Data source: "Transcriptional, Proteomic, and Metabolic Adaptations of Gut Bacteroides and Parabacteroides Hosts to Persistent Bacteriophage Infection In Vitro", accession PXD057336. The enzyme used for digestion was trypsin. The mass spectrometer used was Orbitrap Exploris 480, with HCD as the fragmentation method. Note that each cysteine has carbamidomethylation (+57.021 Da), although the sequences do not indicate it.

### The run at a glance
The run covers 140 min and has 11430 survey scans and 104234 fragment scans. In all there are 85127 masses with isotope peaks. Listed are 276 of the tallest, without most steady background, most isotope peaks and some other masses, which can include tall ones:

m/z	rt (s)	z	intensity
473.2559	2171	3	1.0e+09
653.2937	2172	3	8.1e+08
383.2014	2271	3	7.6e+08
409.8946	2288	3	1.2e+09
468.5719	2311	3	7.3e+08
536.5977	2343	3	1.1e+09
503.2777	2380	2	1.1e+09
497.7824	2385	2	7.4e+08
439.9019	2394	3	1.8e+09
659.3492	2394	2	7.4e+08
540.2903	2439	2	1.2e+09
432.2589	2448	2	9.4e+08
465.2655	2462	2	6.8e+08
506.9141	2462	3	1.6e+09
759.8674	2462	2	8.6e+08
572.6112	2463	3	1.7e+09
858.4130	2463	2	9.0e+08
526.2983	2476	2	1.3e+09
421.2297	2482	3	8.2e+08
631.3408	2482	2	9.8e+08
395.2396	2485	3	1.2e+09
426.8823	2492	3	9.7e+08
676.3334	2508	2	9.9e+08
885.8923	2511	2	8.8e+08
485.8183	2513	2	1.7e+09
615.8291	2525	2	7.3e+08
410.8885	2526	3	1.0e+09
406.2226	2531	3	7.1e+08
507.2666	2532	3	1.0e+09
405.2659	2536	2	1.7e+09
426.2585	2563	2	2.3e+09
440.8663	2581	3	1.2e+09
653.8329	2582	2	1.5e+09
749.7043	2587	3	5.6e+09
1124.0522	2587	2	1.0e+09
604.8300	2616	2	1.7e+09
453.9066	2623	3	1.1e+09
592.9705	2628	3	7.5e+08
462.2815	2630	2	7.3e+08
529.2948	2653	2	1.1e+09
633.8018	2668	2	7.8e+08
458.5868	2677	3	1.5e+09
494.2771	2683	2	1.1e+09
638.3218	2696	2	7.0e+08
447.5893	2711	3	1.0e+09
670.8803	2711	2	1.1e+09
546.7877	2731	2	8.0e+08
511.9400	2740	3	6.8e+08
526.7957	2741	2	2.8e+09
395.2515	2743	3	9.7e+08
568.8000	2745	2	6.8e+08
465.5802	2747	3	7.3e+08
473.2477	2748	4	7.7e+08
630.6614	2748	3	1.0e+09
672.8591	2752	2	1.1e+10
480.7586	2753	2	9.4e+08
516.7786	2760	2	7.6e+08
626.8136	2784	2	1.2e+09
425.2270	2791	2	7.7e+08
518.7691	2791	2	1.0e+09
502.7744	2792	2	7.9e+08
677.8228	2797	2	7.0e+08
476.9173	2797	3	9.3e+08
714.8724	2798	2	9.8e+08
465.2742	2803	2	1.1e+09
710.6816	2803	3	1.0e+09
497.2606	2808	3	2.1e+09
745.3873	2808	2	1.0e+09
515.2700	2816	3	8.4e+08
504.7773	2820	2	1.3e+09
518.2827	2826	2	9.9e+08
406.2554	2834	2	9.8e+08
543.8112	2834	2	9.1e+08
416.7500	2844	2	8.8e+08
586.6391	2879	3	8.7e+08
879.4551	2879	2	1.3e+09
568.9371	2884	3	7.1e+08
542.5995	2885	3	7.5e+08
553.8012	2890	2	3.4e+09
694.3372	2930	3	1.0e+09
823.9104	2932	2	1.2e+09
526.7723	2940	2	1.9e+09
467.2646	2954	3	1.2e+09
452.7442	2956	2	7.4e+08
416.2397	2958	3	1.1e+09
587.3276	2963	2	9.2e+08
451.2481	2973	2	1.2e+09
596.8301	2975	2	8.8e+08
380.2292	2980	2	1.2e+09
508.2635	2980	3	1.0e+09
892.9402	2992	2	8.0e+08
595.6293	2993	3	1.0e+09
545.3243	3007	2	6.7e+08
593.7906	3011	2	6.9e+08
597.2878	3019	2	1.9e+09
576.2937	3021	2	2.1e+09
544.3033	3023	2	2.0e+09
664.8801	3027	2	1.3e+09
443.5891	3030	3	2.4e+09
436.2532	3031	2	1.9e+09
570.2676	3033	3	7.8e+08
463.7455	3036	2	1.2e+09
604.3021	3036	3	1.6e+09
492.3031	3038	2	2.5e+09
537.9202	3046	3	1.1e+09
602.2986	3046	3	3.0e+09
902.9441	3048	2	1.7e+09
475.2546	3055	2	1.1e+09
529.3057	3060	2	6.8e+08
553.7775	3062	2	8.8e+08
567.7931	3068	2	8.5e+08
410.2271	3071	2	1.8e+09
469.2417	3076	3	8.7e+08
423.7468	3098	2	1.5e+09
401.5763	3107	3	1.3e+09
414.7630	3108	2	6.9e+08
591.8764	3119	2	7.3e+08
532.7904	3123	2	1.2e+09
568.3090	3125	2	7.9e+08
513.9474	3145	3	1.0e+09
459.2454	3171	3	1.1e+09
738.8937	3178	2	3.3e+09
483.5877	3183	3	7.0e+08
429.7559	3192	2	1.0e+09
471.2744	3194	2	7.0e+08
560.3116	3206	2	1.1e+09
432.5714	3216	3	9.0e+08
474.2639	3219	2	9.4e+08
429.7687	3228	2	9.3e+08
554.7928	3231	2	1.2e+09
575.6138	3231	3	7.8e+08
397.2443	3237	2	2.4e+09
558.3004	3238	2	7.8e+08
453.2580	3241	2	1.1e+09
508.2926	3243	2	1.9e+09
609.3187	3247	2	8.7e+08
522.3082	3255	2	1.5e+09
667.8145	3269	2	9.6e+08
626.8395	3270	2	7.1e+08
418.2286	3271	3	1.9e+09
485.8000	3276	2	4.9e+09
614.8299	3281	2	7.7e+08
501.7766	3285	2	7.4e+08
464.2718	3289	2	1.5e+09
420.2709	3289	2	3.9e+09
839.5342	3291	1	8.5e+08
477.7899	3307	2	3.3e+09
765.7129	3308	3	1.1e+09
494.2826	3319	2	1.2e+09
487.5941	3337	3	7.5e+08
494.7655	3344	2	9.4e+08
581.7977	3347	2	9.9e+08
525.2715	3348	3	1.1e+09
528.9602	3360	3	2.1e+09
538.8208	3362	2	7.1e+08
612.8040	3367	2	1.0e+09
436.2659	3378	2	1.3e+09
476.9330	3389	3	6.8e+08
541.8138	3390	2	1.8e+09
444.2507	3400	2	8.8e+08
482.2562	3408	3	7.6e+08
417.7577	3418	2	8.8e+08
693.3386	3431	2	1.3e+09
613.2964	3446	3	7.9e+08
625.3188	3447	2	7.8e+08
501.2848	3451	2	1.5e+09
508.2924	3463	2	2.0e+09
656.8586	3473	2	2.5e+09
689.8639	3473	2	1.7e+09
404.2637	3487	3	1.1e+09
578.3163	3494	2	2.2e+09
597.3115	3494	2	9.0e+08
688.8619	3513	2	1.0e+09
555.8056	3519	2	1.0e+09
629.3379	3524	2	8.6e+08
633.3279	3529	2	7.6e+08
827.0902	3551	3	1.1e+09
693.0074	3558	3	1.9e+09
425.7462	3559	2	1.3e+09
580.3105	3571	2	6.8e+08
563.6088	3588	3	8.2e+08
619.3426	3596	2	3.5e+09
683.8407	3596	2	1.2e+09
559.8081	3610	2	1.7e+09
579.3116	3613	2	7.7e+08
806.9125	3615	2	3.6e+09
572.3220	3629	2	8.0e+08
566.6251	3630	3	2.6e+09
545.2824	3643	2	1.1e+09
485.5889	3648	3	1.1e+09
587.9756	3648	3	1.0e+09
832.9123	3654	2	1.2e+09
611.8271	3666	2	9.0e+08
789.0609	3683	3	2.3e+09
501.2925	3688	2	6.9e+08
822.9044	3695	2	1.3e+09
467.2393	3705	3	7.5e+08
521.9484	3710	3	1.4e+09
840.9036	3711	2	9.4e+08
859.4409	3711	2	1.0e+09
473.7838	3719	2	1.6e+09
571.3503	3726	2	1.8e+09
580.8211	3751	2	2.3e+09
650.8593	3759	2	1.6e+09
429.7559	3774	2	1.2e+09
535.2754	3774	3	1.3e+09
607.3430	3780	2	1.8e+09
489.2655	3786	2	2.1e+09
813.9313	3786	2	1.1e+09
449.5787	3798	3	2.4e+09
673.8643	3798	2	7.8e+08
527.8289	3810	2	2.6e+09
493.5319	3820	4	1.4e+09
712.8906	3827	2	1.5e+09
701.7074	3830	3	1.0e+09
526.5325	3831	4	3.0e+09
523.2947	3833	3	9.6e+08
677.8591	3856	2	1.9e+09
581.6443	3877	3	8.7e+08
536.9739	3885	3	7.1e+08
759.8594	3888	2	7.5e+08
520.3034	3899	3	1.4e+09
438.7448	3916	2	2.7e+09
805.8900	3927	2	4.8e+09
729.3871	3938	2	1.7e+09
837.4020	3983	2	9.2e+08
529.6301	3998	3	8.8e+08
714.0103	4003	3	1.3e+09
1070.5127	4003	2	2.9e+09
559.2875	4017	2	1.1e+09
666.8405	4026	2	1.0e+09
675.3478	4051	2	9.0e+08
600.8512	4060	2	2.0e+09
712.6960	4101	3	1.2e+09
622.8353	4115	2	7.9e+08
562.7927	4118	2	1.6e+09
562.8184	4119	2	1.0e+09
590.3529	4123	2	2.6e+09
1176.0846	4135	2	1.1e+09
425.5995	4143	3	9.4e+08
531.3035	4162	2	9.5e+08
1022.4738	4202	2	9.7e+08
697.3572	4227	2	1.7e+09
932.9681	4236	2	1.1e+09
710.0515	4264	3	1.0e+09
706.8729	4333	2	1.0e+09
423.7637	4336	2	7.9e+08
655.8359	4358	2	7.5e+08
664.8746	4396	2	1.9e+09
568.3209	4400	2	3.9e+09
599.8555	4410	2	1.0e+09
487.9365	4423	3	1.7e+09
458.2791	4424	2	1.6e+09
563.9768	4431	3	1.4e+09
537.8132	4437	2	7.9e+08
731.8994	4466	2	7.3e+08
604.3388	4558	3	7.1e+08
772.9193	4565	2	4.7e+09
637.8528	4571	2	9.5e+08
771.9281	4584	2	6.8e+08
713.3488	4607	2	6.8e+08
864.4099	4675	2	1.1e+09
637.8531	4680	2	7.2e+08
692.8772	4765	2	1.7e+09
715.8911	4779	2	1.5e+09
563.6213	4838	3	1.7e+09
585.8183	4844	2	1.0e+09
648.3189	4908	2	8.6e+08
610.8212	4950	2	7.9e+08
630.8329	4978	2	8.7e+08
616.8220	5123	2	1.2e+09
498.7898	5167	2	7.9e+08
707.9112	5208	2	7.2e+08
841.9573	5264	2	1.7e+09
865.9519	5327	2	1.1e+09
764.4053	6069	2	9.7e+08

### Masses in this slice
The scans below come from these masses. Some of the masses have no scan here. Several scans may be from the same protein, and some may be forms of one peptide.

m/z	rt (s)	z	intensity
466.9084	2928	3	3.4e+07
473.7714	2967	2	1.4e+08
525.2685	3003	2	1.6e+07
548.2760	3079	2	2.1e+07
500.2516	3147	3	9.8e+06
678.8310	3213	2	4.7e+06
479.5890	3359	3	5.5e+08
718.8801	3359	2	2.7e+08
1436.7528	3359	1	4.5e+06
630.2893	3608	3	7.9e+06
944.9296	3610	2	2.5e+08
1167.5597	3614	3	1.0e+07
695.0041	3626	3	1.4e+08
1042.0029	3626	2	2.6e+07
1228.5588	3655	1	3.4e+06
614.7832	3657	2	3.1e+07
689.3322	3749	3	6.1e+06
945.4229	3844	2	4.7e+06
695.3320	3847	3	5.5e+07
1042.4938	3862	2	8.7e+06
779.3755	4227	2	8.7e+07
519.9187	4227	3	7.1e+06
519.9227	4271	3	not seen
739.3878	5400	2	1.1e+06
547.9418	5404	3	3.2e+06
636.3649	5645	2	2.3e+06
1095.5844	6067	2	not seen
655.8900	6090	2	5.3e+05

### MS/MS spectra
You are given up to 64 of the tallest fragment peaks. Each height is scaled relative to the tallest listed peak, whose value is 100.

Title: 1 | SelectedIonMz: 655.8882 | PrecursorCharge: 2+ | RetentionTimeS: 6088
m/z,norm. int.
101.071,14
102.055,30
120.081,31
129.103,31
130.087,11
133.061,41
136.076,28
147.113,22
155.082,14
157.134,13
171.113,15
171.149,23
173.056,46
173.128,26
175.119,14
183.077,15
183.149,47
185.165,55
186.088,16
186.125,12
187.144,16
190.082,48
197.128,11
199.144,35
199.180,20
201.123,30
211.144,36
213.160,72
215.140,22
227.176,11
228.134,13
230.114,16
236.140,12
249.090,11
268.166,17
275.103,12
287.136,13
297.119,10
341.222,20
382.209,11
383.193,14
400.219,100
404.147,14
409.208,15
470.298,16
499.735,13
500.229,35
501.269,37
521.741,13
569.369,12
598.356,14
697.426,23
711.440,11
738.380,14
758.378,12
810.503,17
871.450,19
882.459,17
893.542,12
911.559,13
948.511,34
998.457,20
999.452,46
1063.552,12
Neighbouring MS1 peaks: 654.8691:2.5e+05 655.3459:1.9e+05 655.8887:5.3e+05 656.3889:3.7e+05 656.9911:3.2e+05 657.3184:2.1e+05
Peak annotations: 133.061: y1, 190.082: y2, 400.219: y4, 501.269: y5, 199.144: b2, 569.369: b6, 697.426: b8, 810.503: b9, 911.559: b10, 173.056: y2-NH3, 382.209: y4-H2O, 383.193: y4-NH3, 893.542: b10-H2O, 171.149: a2, 228.134: internal-GLG, 268.166: internal-PIG
Potential peptides:
1. VVVTGLGAITPIGN (probable)
Source protein: 3-oxoacyl-[acyl-carrier-protein] synthase 2 (fabF, A0A3E4KRX8, Bacteroides intestinalis)

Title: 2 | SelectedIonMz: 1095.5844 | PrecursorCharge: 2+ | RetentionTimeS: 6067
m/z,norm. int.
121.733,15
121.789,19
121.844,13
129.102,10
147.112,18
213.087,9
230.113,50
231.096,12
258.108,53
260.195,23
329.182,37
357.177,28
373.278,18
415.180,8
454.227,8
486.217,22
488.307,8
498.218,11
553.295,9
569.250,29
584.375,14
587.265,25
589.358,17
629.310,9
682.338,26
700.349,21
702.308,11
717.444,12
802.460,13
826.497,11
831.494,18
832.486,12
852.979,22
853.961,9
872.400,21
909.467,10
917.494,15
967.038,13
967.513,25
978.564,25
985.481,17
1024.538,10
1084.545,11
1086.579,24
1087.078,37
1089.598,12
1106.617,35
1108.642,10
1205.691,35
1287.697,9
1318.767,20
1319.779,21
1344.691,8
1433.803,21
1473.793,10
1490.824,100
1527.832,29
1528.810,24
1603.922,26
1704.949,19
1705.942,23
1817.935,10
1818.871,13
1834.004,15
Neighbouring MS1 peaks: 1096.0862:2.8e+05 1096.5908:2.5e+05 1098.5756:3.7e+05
Peak annotations: 147.112: y1, 260.195: y2, 373.278: y3, 488.307: y4, 589.358: y5, 717.444: y6, 831.494: y7, 978.564: y8, 1106.617: y9, 1205.691: y10, 1318.767: y11, 1433.803: y12, 1490.824: y13, 1603.922: y14, 802.460: y14++, 1704.949: y15, 852.979: y15++, 1834.004: y16, 917.494: y16++, 967.038: y17++, 1024.538: y18++, 258.108: b3, 357.177: b4, 486.217: b5, 587.265: b6, 700.349: b7, 872.400: b9, 985.481: b10, 1084.545: b11, 909.467: b17++, 129.102: y1-H2O, 1089.598: y9-NH3, 1473.793: y13-NH3, 569.250: b6-H2O, 682.338: b7-H2O, 230.113: a3, 329.182: a4, 1086.579: parent-H2O++, 1087.078: parent-NH3++, 213.087: internal-ET-H2O, 231.096: internal-ET, 415.180: internal-ADVE, 1319.779: y11 13C, 1705.942: y15 13C
Potential peptides:
1. AADVETLGDLVQFNKTDLLK (secure)
Source protein: DNA-directed RNA polymerase subunit alpha (rpoA, Q8A4A2, Bacteroides thetaiotaomicron)

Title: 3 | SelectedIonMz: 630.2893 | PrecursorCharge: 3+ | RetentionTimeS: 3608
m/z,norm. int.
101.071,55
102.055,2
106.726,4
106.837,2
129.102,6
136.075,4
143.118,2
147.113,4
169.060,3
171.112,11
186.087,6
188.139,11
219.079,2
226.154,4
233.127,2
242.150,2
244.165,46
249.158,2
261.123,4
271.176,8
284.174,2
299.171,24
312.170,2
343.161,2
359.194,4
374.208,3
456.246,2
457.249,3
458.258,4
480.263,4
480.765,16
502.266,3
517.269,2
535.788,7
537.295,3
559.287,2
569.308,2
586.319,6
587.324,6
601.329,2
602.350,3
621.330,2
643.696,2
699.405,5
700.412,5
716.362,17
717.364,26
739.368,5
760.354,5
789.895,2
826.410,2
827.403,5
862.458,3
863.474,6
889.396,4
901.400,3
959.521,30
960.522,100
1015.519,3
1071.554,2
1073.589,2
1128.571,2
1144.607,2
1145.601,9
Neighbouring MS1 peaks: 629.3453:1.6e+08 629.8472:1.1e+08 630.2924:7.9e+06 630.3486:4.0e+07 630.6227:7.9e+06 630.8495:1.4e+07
Peak annotations: 517.269: y4, 760.354: y6, 889.396: y7, 901.400: b9, 102.055: a1
Potential peptides:
1. EAVNDSGLDVENEDLNR (probable)
Source protein: 3-oxoacyl-[acyl-carrier-protein] synthase 2 (fabF, A0A3E4KRX8, Bacteroides intestinalis)
Likely interfering peptide: IGQPYIQVDPK [z=2] - 147.113: y1, 171.112: b2, 244.165: y2, 299.171: b3, 359.194: y3, 458.258: y4, 559.287: b5, 586.319: y5, 699.405: y6, 959.521: y8, 1144.607: y10

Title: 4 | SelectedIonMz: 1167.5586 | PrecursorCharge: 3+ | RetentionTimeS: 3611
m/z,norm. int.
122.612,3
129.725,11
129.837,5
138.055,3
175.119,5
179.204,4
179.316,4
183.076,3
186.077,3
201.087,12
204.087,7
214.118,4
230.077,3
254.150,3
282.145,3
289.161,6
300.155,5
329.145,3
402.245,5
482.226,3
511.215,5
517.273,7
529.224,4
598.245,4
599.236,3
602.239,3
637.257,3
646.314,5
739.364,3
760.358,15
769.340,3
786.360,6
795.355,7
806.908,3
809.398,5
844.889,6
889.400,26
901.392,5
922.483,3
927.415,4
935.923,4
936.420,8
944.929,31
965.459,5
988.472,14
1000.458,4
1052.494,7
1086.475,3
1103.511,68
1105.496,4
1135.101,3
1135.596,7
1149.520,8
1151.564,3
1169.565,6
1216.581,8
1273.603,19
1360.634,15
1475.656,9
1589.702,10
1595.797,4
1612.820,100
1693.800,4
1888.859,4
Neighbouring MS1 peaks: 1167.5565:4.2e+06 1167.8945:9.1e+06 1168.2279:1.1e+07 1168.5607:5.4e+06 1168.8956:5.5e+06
Relative to scan 3, this peptide measures about 1611.81 Da heavier. The peaks in common include scan 3's y4, y6 and y7.
Peak annotations: 175.119: y1, 289.161: y2, 402.245: y3, 517.273: y4, 646.314: y5, 760.358: y6, 889.400: y7, 988.472: y8, 1216.581: y10, 1273.603: y11, 1360.634: y12, 1475.656: y13, 1589.702: y14, 795.355: y14++, 844.889: y15++, 1888.859: y17, 944.929: y17++, 1086.475: y9-NH3, 935.923: y17-H2O++, 936.420: y17-NH3++, 1000.458: y18-NH3++, 183.076: internal-EA-H2O, 201.087: internal-EA, 214.118: internal-VN, 230.077: internal-ND, 282.145: internal-EAV-H2O, 300.155: internal-EAV, 329.145: internal-VND
Potential peptides:
1. KM[Oxidation]DLYTQYAIAVAKEAVNDSGLDVENEDLNR (probable)
Source protein: 3-oxoacyl-[acyl-carrier-protein] synthase 2 (fabF, A0A3E4KRX8, Bacteroides intestinalis)

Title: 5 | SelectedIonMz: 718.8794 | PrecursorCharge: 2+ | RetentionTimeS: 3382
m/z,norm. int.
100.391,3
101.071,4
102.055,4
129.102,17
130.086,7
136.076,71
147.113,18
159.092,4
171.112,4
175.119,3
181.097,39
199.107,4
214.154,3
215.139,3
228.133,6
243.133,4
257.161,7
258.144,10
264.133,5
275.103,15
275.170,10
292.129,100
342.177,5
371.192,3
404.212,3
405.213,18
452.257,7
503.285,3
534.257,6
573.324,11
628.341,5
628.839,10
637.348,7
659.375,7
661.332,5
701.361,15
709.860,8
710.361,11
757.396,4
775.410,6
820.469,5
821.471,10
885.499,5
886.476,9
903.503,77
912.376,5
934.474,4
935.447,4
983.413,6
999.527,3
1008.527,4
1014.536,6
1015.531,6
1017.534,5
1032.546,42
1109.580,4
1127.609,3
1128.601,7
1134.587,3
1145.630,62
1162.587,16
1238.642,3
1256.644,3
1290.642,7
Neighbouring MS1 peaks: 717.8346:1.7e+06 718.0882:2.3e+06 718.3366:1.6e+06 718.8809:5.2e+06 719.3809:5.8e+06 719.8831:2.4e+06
Peak annotations: 147.113: y1, 275.170: y2, 404.212: y3, 503.285: y4, 659.375: y5, 903.503: y7, 452.257: y7++, 1032.546: y8, 1145.630: y9, 573.324: y9++, 637.348: y10++, 292.129: b2, 405.213: b3, 534.257: b4, 934.474: b7, 1162.587: b9, 1290.642: b10, 129.102: y1-H2O, 130.086: y1-NH3, 257.161: y2-H2O, 258.144: y2-NH3, 885.499: y7-H2O, 886.476: y7-NH3, 1014.536: y8-H2O, 1127.609: y9-H2O, 1128.601: y9-NH3, 1256.644: y10-NH3, 628.341: y10-H2O++, 628.839: y10-NH3++, 275.103: b2-NH3, 1015.531: b8-H2O, 264.133: a2, 1134.587: a9, 710.361: parent-NH3++, 215.139: internal-IE-CO, 243.133: internal-IE, 371.192: internal-QIE, 757.396: internal-PFRVEQ, 101.071: imm. Q, 102.055: imm. E, 136.076: imm. Y
Potential peptides:
1. YQIEPFRVEQK (secure)
Source protein: a variant or close relative of DNA-directed RNA polymerase subunit alpha (rpoA, Q8A4A2, Bacteroides thetaiotaomicron)

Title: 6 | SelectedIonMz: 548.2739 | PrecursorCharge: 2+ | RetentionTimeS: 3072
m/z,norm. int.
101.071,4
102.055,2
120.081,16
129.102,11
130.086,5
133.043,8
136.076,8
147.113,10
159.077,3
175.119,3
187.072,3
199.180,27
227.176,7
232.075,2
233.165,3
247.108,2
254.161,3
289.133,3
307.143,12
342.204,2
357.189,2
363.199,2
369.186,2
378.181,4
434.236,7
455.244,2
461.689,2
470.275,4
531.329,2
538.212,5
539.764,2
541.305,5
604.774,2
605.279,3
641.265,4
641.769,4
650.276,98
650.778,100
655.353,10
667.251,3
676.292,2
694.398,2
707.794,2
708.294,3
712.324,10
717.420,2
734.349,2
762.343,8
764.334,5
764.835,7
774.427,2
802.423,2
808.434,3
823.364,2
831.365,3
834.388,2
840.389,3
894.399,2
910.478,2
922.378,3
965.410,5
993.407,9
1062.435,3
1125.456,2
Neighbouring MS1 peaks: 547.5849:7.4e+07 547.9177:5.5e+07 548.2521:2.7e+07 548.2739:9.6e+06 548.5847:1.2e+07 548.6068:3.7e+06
Peak annotations: 147.113: y1, 531.329: y4, 694.398: y5, 808.434: y6, 455.244: y7++, 187.072: b2, 129.102: y1-H2O, 130.086: y1-NH3, 159.077: a2, 539.764: parent-NH3++, 136.076: imm. Y
Potential peptides:
1. DATNYIDRK (favoured)
Source protein: 3-oxoacyl-[acyl-carrier-protein] synthase 2 (fabF, A0A3E4KRX8, Bacteroides intestinalis), if the peptide is right

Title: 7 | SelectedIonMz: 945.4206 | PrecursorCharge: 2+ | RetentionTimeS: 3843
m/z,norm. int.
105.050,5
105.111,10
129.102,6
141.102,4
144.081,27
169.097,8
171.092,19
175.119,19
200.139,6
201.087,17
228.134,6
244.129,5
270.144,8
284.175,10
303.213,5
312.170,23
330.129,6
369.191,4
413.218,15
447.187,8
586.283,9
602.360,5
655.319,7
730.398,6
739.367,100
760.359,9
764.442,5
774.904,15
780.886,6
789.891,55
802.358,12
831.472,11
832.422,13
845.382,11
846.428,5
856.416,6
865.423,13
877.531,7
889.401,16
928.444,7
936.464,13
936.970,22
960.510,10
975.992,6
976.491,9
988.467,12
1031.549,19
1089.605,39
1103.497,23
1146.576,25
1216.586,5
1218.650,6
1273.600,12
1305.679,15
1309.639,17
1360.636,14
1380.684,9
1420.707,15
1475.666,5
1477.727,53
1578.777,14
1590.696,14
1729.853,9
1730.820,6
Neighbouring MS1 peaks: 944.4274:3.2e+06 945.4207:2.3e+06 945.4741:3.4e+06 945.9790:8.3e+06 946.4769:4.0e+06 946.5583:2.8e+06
Compared with scan 4, the neutral mass is about 1610.83 Da lighter. Shared peaks include scan 4's y1, y6, y7, y8, y10, y11, y12 and y13.
Peak annotations: 175.119: y1, 760.359: y6, 889.401: y7, 988.467: y8, 1103.497: y9, 1216.586: y10, 1273.600: y11, 1360.636: y12, 1475.666: y13, 1590.696: y14, 845.382: y15++, 201.087: b2
Potential peptides:
1. EAVN[Deamidated]DSGLDVENEDLNR (secure)
Source protein: 3-oxoacyl-[acyl-carrier-protein] synthase 2 (fabF, A0A3E4KRX8, Bacteroides intestinalis)

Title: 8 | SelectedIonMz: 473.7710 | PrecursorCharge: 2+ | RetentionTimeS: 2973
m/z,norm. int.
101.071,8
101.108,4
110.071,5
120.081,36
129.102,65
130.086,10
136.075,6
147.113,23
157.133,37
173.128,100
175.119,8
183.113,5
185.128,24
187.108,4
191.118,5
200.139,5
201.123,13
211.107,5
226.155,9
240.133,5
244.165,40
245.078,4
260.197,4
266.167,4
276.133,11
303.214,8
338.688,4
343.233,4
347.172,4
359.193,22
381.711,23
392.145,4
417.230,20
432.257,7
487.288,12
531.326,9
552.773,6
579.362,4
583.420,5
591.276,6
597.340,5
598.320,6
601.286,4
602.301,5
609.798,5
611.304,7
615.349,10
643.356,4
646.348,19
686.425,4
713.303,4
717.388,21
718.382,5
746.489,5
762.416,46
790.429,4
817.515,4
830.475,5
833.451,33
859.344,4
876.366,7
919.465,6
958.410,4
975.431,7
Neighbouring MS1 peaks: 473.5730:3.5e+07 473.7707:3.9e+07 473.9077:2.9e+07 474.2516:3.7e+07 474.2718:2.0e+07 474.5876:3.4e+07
Peak annotations: 147.113: y1, 359.193: y3, 487.288: y4, 615.349: y5, 762.416: y6, 381.711: y6++, 833.451: y7, 417.230: y7++, 185.128: b2, 129.102: y1-H2O, 130.086: y1-NH3, 597.340: y5-H2O, 598.320: y5-NH3, 157.133: a2, 347.172: internal-AFQ, 101.071: imm. Q, 101.108: imm. K, 120.081: imm. F
Potential peptides:
1. LAFQKPDK (probable)
2. LAFQKDPK (outside chance)
Source protein: DNA-directed RNA polymerase subunit alpha (rpoA, Q8A4A2, Bacteroides thetaiotaomicron)

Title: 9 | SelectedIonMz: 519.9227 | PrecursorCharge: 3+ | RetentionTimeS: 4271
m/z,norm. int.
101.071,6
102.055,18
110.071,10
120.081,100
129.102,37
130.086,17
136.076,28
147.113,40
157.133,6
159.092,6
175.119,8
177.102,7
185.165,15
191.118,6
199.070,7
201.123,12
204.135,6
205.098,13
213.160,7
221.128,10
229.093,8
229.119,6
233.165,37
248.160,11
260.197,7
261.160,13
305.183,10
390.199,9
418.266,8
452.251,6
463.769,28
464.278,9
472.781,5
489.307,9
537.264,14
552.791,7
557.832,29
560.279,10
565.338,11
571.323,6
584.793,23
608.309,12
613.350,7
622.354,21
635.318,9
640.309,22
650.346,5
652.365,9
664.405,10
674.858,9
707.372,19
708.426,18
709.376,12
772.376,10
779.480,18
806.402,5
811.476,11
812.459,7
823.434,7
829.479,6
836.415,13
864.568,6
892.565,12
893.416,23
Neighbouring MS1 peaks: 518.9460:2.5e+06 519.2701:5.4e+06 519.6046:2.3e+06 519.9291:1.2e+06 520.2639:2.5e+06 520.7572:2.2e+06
Peak annotations: 147.113: y1, 204.135: y2, 305.183: y3, 418.266: y4, 489.307: y5, 652.365: y6, 823.434: y8, 129.102: y1-H2O, 130.086: y1-NH3, 201.123: y4-NH3++, 806.402: y8-NH3, 221.128: a2, 102.055: imm. E, 120.081: imm. F, 136.076: imm. Y
Potential peptides:
1. TFEEEVGNYALTGK (probable)
Source protein: 3-oxoacyl-[acyl-carrier-protein] synthase 2 (fabF, A0A3E4KRX8, Bacteroides intestinalis)
Likely interfering peptide: NNFVIFGTK [z=2] - 229.093: b2, 248.160: y2, 452.251: y4, 565.338: y5, 664.405: y6, 811.476: y7

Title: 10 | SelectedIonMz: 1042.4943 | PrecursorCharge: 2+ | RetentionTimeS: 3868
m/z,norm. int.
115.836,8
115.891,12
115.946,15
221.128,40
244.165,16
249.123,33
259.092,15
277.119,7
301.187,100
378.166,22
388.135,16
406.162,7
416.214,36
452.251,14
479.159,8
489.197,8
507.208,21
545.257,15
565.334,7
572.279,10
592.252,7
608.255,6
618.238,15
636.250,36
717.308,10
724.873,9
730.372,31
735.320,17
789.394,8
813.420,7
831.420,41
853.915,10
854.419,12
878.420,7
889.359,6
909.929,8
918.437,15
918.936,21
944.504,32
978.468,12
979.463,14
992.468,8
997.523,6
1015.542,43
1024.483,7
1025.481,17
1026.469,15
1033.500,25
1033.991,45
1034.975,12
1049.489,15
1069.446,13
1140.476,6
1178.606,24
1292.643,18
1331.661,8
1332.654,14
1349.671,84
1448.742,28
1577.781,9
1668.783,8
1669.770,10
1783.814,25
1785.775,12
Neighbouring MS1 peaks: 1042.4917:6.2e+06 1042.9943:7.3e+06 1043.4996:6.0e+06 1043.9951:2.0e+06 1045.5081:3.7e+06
Relative to scan 9, this peptide measures about 526.23 Da heavier. Moved by the same mass: scan 9's y2 to 730.372 (y7 here), y3 to 831.420 (y8 here), y4 to 944.504 (y9 here), y5 to 1015.542 (y10 here), y6 to 1178.606 (y11 here).
Peak annotations: 244.165: y2, 301.187: y3, 416.214: y4, 545.257: y5, 730.372: y7, 831.420: y8, 944.504: y9, 1015.542: y10, 1178.606: y11, 1292.643: y12, 1349.671: y13, 1448.742: y14, 724.873: y14++, 1577.781: y15, 789.394: y15++, 853.915: y16++, 918.437: y17++, 249.123: b2, 378.166: b3, 507.208: b4, 636.250: b5, 735.320: b6, 1069.446: b9, 1140.476: b10, 1668.783: b15, 1783.814: b16, 997.523: y10-H2O, 1331.661: y13-H2O, 1332.654: y13-NH3, 909.929: y17-NH3++, 489.197: b4-H2O, 618.238: b5-H2O, 717.308: b6-H2O, 889.359: b8-NH3, 221.128: a2, 608.255: a5, 259.092: internal-EE, 277.119: internal-FE, 388.135: internal-EEE, 406.162: internal-FEE, 854.419: y16++ 13C, 918.936: y17++ 13C
Potential peptides:
1. TFEEEVGNYALTGKEN[Deamidated]GPK (secure)
Source protein: 3-oxoacyl-[acyl-carrier-protein] synthase 2 (fabF, A0A3E4KRX8, Bacteroides intestinalis)

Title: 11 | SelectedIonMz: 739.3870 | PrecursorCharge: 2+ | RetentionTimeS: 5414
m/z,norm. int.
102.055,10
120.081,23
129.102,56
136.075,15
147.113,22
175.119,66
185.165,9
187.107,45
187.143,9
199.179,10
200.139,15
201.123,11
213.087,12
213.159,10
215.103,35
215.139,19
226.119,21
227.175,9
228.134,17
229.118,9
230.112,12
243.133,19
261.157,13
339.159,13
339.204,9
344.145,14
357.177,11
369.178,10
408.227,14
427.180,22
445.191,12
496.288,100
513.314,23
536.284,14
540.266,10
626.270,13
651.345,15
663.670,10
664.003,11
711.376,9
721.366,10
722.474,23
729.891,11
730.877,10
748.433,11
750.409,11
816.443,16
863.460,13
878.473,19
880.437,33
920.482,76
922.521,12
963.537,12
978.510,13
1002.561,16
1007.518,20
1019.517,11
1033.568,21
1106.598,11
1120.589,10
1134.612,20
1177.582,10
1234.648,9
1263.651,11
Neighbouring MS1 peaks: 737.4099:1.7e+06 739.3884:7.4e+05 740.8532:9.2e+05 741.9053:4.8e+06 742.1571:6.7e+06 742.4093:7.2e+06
Peak annotations: 147.113: y1, 261.157: y2, 408.227: y3, 536.284: y4, 748.433: y6, 863.460: y7, 920.482: y8, 1033.568: y9, 1134.612: y10, 1263.651: y11, 215.103: b2, 344.145: b3, 445.191: b4, 129.102: y1-H2O, 427.180: b4-H2O, 540.266: b5-H2O, 187.107: a2, 102.055: imm. E, 120.081: imm. F
Potential peptides:
1. DVETLGDLVQFNK (probable)
Source protein: DNA-directed RNA polymerase subunit alpha (rpoA, Q8A4A2, Bacteroides thetaiotaomicron)

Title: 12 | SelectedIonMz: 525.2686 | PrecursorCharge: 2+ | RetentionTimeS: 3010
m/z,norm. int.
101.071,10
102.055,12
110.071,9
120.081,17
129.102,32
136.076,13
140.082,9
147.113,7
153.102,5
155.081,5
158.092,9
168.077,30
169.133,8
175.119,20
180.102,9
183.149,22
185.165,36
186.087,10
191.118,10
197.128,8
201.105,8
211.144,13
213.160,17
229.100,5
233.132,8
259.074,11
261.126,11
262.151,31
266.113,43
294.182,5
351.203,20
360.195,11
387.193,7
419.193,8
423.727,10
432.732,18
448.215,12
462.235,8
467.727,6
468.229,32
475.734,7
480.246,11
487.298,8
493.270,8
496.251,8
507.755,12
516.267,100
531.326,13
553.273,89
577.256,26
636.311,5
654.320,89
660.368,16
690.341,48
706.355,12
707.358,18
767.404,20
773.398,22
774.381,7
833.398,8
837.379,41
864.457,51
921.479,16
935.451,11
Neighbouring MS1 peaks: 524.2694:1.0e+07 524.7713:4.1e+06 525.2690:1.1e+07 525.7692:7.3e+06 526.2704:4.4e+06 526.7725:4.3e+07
Peak annotations: 175.119: y1, 262.151: y2, 448.215: y4, 577.256: y5, 690.341: y6, 837.379: y7, 419.193: y7++, 475.734: y8++, 213.160: b2, 360.195: b3, 158.092: y1-NH3, 387.193: y7-CH4SO++, 185.165: a2, 493.270: parent-CH4SO++, 516.267: parent-H2O++, 102.055: imm. E
Potential peptides:
1. VLM[Oxidation]LEADSR (secure)
Source protein: DNA-directed RNA polymerase subunit alpha (rpoA, Q8A4A2, Bacteroides thetaiotaomicron)

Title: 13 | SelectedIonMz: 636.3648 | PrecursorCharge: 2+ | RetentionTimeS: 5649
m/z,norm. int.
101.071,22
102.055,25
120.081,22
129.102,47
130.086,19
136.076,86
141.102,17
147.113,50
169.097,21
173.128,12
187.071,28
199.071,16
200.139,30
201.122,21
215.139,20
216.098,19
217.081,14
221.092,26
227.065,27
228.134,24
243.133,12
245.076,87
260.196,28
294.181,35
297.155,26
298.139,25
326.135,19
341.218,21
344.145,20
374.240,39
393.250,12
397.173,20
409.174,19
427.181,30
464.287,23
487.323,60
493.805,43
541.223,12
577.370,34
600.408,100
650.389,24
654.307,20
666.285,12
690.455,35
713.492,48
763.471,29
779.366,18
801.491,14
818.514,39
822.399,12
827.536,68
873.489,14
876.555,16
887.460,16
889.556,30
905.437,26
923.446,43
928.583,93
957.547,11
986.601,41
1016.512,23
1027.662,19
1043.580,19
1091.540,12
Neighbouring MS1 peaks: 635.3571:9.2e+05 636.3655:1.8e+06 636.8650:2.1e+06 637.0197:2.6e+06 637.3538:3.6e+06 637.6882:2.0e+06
Peak annotations: 147.113: y1, 260.196: y2, 374.240: y3, 487.323: y4, 600.408: y5, 713.492: y6, 827.536: y7, 928.583: y8, 245.076: b2, 344.145: b3, 129.102: y1-H2O, 130.086: y1-NH3, 227.065: b2-H2O, 326.135: b3-H2O, 427.181: b4-H2O, 541.223: b5-H2O, 654.307: b6-H2O, 102.055: a1, 217.081: a2, 173.128: internal-VT-CO, 200.139: internal-NI-CO, 201.122: internal-VT, 216.098: internal-TN, 228.134: internal-NI, 341.218: internal-NII
Potential peptides:
1. EDVTNIILNLK (secure)
Source protein: DNA-directed RNA polymerase subunit alpha (rpoA, Q8A4A2, Bacteroides thetaiotaomicron)
Likely interfering peptide: YGLGSKDTTPAQIIAVFK [z=3] - 221.092: b2, 294.181: y2, 393.250: y3, 464.287: y4, 577.370: y5, 690.455: y6, 818.514: y7, 822.399: b8, 889.556: y8, 923.446: b9, 986.601: y9, 1091.540: b11

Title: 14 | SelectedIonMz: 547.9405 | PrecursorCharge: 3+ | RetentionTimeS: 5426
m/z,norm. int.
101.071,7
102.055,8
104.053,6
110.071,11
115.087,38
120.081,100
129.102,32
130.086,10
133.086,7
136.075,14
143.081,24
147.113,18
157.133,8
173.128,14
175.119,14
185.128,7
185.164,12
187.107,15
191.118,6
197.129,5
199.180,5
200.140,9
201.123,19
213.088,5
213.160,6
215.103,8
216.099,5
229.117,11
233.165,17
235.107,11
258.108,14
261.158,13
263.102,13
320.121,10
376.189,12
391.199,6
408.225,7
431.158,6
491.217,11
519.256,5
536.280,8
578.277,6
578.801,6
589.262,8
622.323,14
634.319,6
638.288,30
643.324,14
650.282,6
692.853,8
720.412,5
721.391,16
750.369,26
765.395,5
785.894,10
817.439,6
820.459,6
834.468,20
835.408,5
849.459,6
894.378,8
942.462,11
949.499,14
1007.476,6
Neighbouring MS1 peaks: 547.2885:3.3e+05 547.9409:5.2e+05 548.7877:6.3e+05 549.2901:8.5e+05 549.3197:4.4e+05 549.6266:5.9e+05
Against scan 11, this peptide measures about 164.04 Da heavier. Shared peaks include scan 11's y1, y2, y3 and y4.
Peak annotations: 147.113: y1, 261.158: y2, 408.225: y3, 536.280: y4, 942.462: y8, 578.801: y10++, 643.324: y11++, 692.853: y12++, 750.369: y13++, 785.894: y14++, 143.081: b2, 258.108: b3, 894.378: b9, 1007.476: b10, 129.102: y1-H2O, 130.086: y1-NH3, 391.199: y3-NH3, 519.256: y4-NH3, 634.319: y11-H2O++, 115.087: a2, 185.164: internal-LV-CO, 187.107: internal-DV-CO, 201.123: internal-VE-CO, 213.160: internal-LV, 215.103: internal-DV, 229.117: internal-VE, 101.071: imm. Q, 102.055: imm. E, 120.081: imm. F
Potential peptides:
1. AADVETLGDLVQFNK with a sodium ion in place of a proton (+21.982 Da); the site is not settled (probable)
Source protein: DNA-directed RNA polymerase subunit alpha (rpoA, Q8A4A2, Bacteroides thetaiotaomicron)

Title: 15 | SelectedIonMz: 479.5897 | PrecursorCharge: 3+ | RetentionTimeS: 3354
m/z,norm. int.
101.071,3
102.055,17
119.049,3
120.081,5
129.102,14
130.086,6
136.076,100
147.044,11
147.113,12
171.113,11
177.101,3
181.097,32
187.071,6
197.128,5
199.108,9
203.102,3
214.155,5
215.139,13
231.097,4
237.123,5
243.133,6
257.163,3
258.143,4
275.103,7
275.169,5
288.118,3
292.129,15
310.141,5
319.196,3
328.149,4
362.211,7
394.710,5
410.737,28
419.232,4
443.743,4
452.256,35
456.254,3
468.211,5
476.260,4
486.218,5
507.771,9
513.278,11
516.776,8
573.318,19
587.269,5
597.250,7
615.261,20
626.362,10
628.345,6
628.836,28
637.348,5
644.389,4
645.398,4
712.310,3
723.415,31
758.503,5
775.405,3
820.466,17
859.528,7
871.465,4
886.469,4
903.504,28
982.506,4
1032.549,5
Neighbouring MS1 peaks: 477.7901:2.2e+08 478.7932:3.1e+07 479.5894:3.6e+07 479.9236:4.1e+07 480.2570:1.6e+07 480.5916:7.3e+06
Same neutral mass as scan 5, at another charge and at about the same time. The peaks in common include scan 5's b2, y1, y2, y7, y7++, y8, y9++ and y10++.
Peak annotations: 147.113: y1, 275.169: y2, 903.504: y7, 452.256: y7++, 1032.549: y8, 516.776: y8++, 573.318: y9++, 637.348: y10++, 292.129: b2, 129.102: y1-H2O, 130.086: y1-NH3, 257.163: y2-H2O, 258.143: y2-NH3, 886.469: y7-NH3, 443.743: y7-NH3++, 507.771: y8-H2O++, 628.345: y10-H2O++, 628.836: y10-NH3++, 275.103: b2-NH3, 215.139: internal-IE-CO, 243.133: internal-IE, 513.278: internal-RVEQ, 101.071: imm. Q, 102.055: imm. E, 120.081: imm. F, 136.076: imm. Y
Potential peptides:
1. YQIEPFRVEQK (secure)
Source protein: a variant or close relative of DNA-directed RNA polymerase subunit alpha (rpoA, Q8A4A2, Bacteroides thetaiotaomicron)

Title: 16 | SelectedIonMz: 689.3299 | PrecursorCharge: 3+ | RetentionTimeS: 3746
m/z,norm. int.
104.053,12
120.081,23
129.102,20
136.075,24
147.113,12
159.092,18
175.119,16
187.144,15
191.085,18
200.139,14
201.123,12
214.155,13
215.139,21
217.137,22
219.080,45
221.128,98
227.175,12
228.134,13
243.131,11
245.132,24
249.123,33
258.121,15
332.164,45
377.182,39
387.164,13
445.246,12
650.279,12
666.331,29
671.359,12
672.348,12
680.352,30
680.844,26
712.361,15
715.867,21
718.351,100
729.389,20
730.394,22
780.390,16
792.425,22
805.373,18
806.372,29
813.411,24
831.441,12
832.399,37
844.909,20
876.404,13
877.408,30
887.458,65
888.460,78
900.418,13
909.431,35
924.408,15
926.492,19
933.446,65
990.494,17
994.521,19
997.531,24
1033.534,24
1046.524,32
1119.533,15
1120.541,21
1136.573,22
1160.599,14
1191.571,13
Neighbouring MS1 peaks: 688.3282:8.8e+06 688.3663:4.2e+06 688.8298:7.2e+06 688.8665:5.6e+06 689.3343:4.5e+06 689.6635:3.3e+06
Relative to scan 10, this peptide measures about 18.01 Da lighter. The peaks in common include that scan's b2. Moved by the same mass: that scan's y7 to 712.361, y8 to 813.411, y9 to 926.492, y10 to 997.531, y11 to 1160.599.
Peak annotations: 147.113: y1, 712.361: y7, 813.411: y8, 926.492: y9, 997.531: y10, 1160.599: y11, 666.331: y13++, 715.867: y14++, 780.390: y15++, 844.909: y16++, 909.431: y17++, 249.123: b2, 129.102: y1-H2O, 900.418: y17-H2O++, 221.128: a2, 120.081: imm. F, 136.075: imm. Y
Potential peptides:
1. TFEEEVGNYALTGKEN[Ammonia-loss]GPK (favoured)
Source protein: 3-oxoacyl-[acyl-carrier-protein] synthase 2 (fabF, A0A3E4KRX8, Bacteroides intestinalis), if the peptide is right

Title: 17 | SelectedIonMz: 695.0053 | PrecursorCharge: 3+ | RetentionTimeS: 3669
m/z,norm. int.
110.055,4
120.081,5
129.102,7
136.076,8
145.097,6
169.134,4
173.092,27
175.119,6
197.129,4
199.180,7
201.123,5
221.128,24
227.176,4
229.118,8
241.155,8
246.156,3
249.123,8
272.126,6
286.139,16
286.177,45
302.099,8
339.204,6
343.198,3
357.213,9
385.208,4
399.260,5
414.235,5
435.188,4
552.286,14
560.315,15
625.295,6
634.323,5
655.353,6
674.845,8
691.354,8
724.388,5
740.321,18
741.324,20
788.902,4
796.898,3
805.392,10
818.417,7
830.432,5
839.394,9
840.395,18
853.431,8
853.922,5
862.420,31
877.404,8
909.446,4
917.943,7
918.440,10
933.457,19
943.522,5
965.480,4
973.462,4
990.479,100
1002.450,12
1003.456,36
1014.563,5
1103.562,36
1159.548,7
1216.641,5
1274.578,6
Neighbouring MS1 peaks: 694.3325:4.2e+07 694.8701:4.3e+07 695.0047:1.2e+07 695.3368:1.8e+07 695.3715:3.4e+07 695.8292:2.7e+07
Relative to scan 10, the neutral mass is about 0.98 Da lighter. Recurring here: that scan's b2. Shifted by that mass, divided by the ion's charge: that scan's y8 to 830.432, y9 to 943.522, y10 to 1014.563, y14++ to 724.388, y15++ to 788.902.
Peak annotations: 830.432: y8, 943.522: y9, 1014.563: y10, 674.845: y13++, 724.388: y14++, 788.902: y15++, 853.431: y16++, 917.943: y17++, 249.123: b2, 129.102: y1-H2O, 221.128: a2, 120.081: imm. F, 136.076: imm. Y, 918.440: y17++ 13C
Potential peptides:
1. TFEEEVGNYALTGKENGPK (probable)
Source protein: 3-oxoacyl-[acyl-carrier-protein] synthase 2 (fabF, A0A3E4KRX8, Bacteroides intestinalis)
Likely interfering peptide: TAIIGAGNMGGSIAR [z=2] - 173.092: b2, 175.119: y1, 246.156: y2, 286.177: b3, 399.260: b4, 560.315: y6, 691.354: y7, 862.420: y9, 933.457: y10, 990.479: y11, 1103.562: y12, 1216.641: y13

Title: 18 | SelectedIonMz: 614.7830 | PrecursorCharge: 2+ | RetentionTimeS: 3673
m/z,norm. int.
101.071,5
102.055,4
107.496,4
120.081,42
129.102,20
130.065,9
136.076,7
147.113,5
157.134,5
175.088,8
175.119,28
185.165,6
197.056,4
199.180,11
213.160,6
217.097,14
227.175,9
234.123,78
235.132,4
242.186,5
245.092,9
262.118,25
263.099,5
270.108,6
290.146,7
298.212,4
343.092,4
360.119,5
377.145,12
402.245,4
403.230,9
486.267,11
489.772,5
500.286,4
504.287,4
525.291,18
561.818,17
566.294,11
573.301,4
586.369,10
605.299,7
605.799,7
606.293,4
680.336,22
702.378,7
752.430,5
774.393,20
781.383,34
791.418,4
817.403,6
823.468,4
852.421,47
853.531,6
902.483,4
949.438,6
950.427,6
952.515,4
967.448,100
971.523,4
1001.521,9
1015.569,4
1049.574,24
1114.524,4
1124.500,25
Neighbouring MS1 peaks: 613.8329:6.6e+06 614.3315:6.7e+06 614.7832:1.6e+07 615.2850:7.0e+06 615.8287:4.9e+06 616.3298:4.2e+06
Peak annotations: 175.119: y1, 290.146: y2, 403.230: y3, 566.294: y4, 680.336: y5, 781.383: y6, 852.421: y7, 967.448: y8, 1114.524: y9, 262.118: b2, 377.145: b3, 949.438: y8-H2O, 950.427: y8-NH3, 245.092: b2-NH3, 360.119: b3-NH3, 234.123: a2, 120.081: imm. F, 136.076: imm. Y
Potential peptides:
1. NFDATNYIDR (secure)
Source protein: 3-oxoacyl-[acyl-carrier-protein] synthase 2 (fabF, A0A3E4KRX8, Bacteroides intestinalis)
Likely interfering peptide: ILAIDPTNATAK [z=2] - 147.113: y1, 227.175: b2, 298.212: b3, 702.378: y7, 817.403: y8, 1001.521: y10

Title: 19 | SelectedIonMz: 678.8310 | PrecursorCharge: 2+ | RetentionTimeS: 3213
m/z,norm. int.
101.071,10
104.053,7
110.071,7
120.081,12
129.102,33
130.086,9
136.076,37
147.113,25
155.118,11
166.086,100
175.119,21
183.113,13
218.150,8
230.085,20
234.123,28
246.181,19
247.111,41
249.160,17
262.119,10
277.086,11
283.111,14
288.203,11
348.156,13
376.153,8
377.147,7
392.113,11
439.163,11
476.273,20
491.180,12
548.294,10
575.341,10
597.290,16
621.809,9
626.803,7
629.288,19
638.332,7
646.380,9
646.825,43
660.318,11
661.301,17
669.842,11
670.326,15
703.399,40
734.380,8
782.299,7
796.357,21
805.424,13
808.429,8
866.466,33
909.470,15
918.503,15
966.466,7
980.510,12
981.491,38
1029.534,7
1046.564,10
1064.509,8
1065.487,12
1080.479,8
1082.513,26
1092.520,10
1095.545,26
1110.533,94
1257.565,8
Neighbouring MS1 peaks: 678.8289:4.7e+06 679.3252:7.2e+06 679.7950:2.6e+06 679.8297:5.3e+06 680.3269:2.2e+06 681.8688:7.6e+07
Relative to scan 18, the neutral mass is about 128.10 Da heavier. Shared peaks include that scan's b2 and b3. Moved by the same mass: that scan's y5 to 808.429 (y6 here), y6 to 909.470 (y7 here), y7 to 980.510 (y8 here), y8 to 1095.545 (y9 here).
Peak annotations: 147.113: y1, 808.429: y6, 909.470: y7, 980.510: y8, 1095.545: y9, 621.809: y10++, 262.119: b2, 377.147: b3, 129.102: y1-H2O, 130.086: y1-NH3, 234.123: a2, 670.326: parent-NH3++, 120.081: imm. F, 136.076: imm. Y
Potential peptides:
1. NFDATNYIDRK (secure)
Source protein: 3-oxoacyl-[acyl-carrier-protein] synthase 2 (fabF, A0A3E4KRX8, Bacteroides intestinalis)
Likely interfering peptide: VM[Oxidation]EDYGAVTEVK [z=2] - 246.181: y2, 247.111: b2, 376.153: b3, 476.273: y4, 491.180: b4, 575.341: y5, 646.380: y6, 703.399: y7, 782.299: b7, 866.466: y8, 981.491: y9, 1110.533: y10, 1257.565: y11

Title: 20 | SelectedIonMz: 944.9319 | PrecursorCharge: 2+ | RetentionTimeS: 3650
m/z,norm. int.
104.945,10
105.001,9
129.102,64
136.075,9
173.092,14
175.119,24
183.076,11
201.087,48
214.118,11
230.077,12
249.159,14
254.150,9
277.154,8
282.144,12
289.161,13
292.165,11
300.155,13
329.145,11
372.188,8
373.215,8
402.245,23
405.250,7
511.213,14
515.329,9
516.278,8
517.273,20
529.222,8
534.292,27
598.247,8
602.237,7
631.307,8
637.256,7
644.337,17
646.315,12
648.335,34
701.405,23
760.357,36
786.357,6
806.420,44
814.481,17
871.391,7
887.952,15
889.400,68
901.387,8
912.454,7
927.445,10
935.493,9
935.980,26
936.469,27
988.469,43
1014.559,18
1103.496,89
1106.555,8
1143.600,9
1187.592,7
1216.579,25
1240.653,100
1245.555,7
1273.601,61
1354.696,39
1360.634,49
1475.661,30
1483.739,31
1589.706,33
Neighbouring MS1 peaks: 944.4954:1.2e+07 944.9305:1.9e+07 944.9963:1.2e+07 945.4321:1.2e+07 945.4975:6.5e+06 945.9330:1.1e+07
Same neutral mass as scan 3, at another charge. Recurring here: scan 3's b9, y4, y6 and y7.
Peak annotations: 175.119: y1, 289.161: y2, 402.245: y3, 517.273: y4, 646.315: y5, 760.357: y6, 889.400: y7, 988.469: y8, 1103.496: y9, 1216.579: y10, 1273.601: y11, 1360.634: y12, 1475.661: y13, 1589.706: y14, 201.087: b2, 300.155: b3, 529.222: b5, 786.357: b8, 901.387: b9, 871.391: y7-H2O, 183.076: b2-H2O, 282.144: b3-H2O, 511.213: b5-H2O, 598.247: b6-H2O, 173.092: a2, 214.118: internal-VN, 230.077: internal-ND, 329.145: internal-VND
Potential peptides:
1. EAVNDSGLDVENEDLNR (secure)
Source protein: 3-oxoacyl-[acyl-carrier-protein] synthase 2 (fabF, A0A3E4KRX8, Bacteroides intestinalis)

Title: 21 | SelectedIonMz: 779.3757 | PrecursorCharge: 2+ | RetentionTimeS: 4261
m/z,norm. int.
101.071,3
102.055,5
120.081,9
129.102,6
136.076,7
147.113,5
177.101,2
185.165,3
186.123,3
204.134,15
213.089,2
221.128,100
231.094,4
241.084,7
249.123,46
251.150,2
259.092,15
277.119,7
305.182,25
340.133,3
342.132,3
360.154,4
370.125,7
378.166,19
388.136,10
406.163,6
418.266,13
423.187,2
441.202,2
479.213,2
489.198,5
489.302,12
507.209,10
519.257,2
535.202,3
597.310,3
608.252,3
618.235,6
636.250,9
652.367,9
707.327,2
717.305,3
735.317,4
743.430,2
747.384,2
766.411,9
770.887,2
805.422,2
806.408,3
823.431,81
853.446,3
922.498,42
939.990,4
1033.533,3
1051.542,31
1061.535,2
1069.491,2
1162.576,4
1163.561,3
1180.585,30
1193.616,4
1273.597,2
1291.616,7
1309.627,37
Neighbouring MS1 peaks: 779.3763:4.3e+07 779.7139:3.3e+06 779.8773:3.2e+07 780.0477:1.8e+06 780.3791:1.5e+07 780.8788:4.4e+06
The same neutral mass as scan 9, at another charge and at about the same time. Recurring here: that scan's y1, y2, y3, y4, y5, y6 and y8.
Peak annotations: 147.113: y1, 204.134: y2, 305.182: y3, 418.266: y4, 489.302: y5, 652.367: y6, 766.411: y7, 823.431: y8, 922.498: y9, 1051.542: y10, 1180.585: y11, 1309.627: y12, 249.123: b2, 378.166: b3, 507.209: b4, 636.250: b5, 735.317: b6, 129.102: y1-H2O, 186.123: y2-H2O, 805.422: y8-H2O, 806.408: y8-NH3, 1033.533: y10-H2O, 1162.576: y11-H2O, 1163.561: y11-NH3, 1291.616: y12-H2O, 360.154: b3-H2O, 489.198: b4-H2O, 618.235: b5-H2O, 717.305: b6-H2O, 221.128: a2, 479.213: a4, 608.252: a5, 707.327: a6, 241.084: internal-EE-H2O, 259.092: internal-EE, 277.119: internal-FE, 370.125: internal-EEE-H2O, 388.136: internal-EEE, 406.163: internal-FEE, 535.202: internal-FEEE, 102.055: imm. E, 120.081: imm. F, 136.076: imm. Y
Potential peptides:
1. TFEEEVGNYALTGK (secure)
Source protein: 3-oxoacyl-[acyl-carrier-protein] synthase 2 (fabF, A0A3E4KRX8, Bacteroides intestinalis)

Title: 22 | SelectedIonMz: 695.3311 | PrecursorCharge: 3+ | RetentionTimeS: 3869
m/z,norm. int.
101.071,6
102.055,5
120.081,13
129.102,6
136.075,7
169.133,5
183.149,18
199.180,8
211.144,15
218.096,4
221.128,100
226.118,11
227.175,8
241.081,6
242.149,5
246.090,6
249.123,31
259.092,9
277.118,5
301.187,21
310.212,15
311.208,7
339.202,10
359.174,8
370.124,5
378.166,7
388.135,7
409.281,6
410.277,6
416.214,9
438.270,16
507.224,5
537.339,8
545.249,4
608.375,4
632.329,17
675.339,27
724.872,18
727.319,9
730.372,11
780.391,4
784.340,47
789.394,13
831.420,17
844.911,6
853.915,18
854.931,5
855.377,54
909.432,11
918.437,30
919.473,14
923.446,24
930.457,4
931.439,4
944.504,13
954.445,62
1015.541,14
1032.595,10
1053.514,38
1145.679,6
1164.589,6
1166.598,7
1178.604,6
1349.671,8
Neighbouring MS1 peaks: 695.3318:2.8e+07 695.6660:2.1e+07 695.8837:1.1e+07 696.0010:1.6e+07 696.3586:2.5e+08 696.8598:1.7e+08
Same neutral mass as scan 10, at another charge and at about the same time. Recurring here: scan 10's y9, y10, y11, y13, y14++, y15++, y16++ and y17++.
Peak annotations: 301.187: y3, 416.214: y4, 730.372: y7, 831.420: y8, 944.504: y9, 1015.541: y10, 1178.604: y11, 1349.671: y13, 675.339: y13++, 724.872: y14++, 789.394: y15++, 853.915: y16++, 918.437: y17++, 249.123: b2, 378.166: b3, 129.102: y1-H2O, 780.391: y15-H2O++, 844.911: y16-H2O++, 909.432: y17-H2O++, 221.128: a2, 241.081: internal-EE-H2O, 259.092: internal-EE, 277.118: internal-FE, 370.124: internal-EEE-H2O, 388.135: internal-EEE, 102.055: imm. E, 120.081: imm. F, 136.075: imm. Y
Potential peptides:
1. TFEEEVGNYALTGKEN[Deamidated]GPK (secure)
Source protein: 3-oxoacyl-[acyl-carrier-protein] synthase 2 (fabF, A0A3E4KRX8, Bacteroides intestinalis)

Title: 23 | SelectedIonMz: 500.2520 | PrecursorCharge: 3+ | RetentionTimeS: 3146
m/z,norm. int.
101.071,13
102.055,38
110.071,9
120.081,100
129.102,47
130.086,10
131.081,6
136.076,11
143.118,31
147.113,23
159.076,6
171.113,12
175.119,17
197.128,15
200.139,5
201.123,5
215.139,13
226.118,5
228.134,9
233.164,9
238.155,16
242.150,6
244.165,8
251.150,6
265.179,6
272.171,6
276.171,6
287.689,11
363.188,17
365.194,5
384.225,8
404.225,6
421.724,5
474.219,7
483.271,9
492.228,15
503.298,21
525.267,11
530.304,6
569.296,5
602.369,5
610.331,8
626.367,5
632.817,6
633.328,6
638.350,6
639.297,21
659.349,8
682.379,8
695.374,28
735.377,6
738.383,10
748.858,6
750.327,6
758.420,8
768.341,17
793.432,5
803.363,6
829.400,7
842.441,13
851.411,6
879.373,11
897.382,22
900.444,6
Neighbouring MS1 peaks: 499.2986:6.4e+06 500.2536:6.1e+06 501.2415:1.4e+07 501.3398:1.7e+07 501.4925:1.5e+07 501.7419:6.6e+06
Peak annotations: 147.113: y1, 363.188: y3, 492.228: y4, 639.297: y5, 768.341: y6, 897.382: y7, 276.171: b2, 404.225: b3, 503.298: b4, 602.369: b5, 129.102: y1-H2O, 130.086: y1-NH3, 474.219: y4-H2O, 750.327: y6-H2O, 879.373: y7-H2O, 842.441: b7-H2O, 421.724: b7-H2O++, 101.071: imm. Q, 102.055: imm. E, 120.081: imm. F
Potential peptides:
1. FKQVVEEFESEK (secure)
Source protein: DNA-directed RNA polymerase subunit alpha (rpoA, Q8A4A2, Bacteroides thetaiotaomicron)

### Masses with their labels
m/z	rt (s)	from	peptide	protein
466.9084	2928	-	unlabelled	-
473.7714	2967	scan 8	LAFQKPDK	rpoA
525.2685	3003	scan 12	VLM[Oxidation]LEADSR	rpoA
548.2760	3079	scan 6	DATNYIDRK (uncertain)	fabF, if the peptide is right
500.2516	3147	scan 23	FKQVVEEFESEK	rpoA
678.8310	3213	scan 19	NFDATNYIDRK	fabF
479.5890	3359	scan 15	YQIEPFRVEQK	a variant or close relative of rpoA
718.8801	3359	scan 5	YQIEPFRVEQK	a variant or close relative of rpoA
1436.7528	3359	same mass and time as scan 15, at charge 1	YQIEPFRVEQK	a variant or close relative of rpoA
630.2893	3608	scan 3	EAVNDSGLDVENEDLNR	fabF
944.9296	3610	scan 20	EAVNDSGLDVENEDLNR	fabF
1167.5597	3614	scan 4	KM[Oxidation]DLYTQYAIAVAKEAVNDSGLDVENEDLNR	fabF
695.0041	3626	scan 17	TFEEEVGNYALTGKENGPK	fabF
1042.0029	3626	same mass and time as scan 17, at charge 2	TFEEEVGNYALTGKENGPK	fabF
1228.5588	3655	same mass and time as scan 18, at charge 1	NFDATNYIDR	fabF
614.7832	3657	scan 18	NFDATNYIDR	fabF
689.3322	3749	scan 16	TFEEEVGNYALTGKEN[Ammonia-loss]GPK (uncertain)	fabF, if the peptide is right
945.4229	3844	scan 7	EAVN[Deamidated]DSGLDVENEDLNR	fabF
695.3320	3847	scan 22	TFEEEVGNYALTGKEN[Deamidated]GPK	fabF
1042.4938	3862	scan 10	TFEEEVGNYALTGKEN[Deamidated]GPK	fabF
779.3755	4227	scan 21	TFEEEVGNYALTGK	fabF
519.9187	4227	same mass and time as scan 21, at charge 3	TFEEEVGNYALTGK	fabF
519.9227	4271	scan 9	TFEEEVGNYALTGK	fabF
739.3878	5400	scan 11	DVETLGDLVQFNK	rpoA
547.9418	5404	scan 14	AADVETLGDLVQFNK with a sodium ion in place of a proton (+21.982 Da) (unlocalised)	rpoA
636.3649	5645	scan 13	EDVTNIILNLK	rpoA
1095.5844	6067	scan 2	AADVETLGDLVQFNKTDLLK	rpoA
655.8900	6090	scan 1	VVVTGLGAITPIGN	fabF

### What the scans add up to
- Scans 1, 3, 4, 7, 9, 10, 17, 18, 19, 20, 21 and 22: 7 peptides of 3-oxoacyl-[acyl-carrier-protein] synthase 2 (fabF, A0A3E4KRX8, Bacteroides intestinalis). These scans cover residues 6-19, 56-66, 70-100 and 114-132 of its 421 residues. Scans 6 and 16 may belong here too.
- Scans 2, 5, 8, 11, 12, 13, 14, 15 and 23: 8 peptides of DNA-directed RNA polymerase subunit alpha (rpoA, Q8A4A2, Bacteroides thetaiotaomicron) or of its close relatives.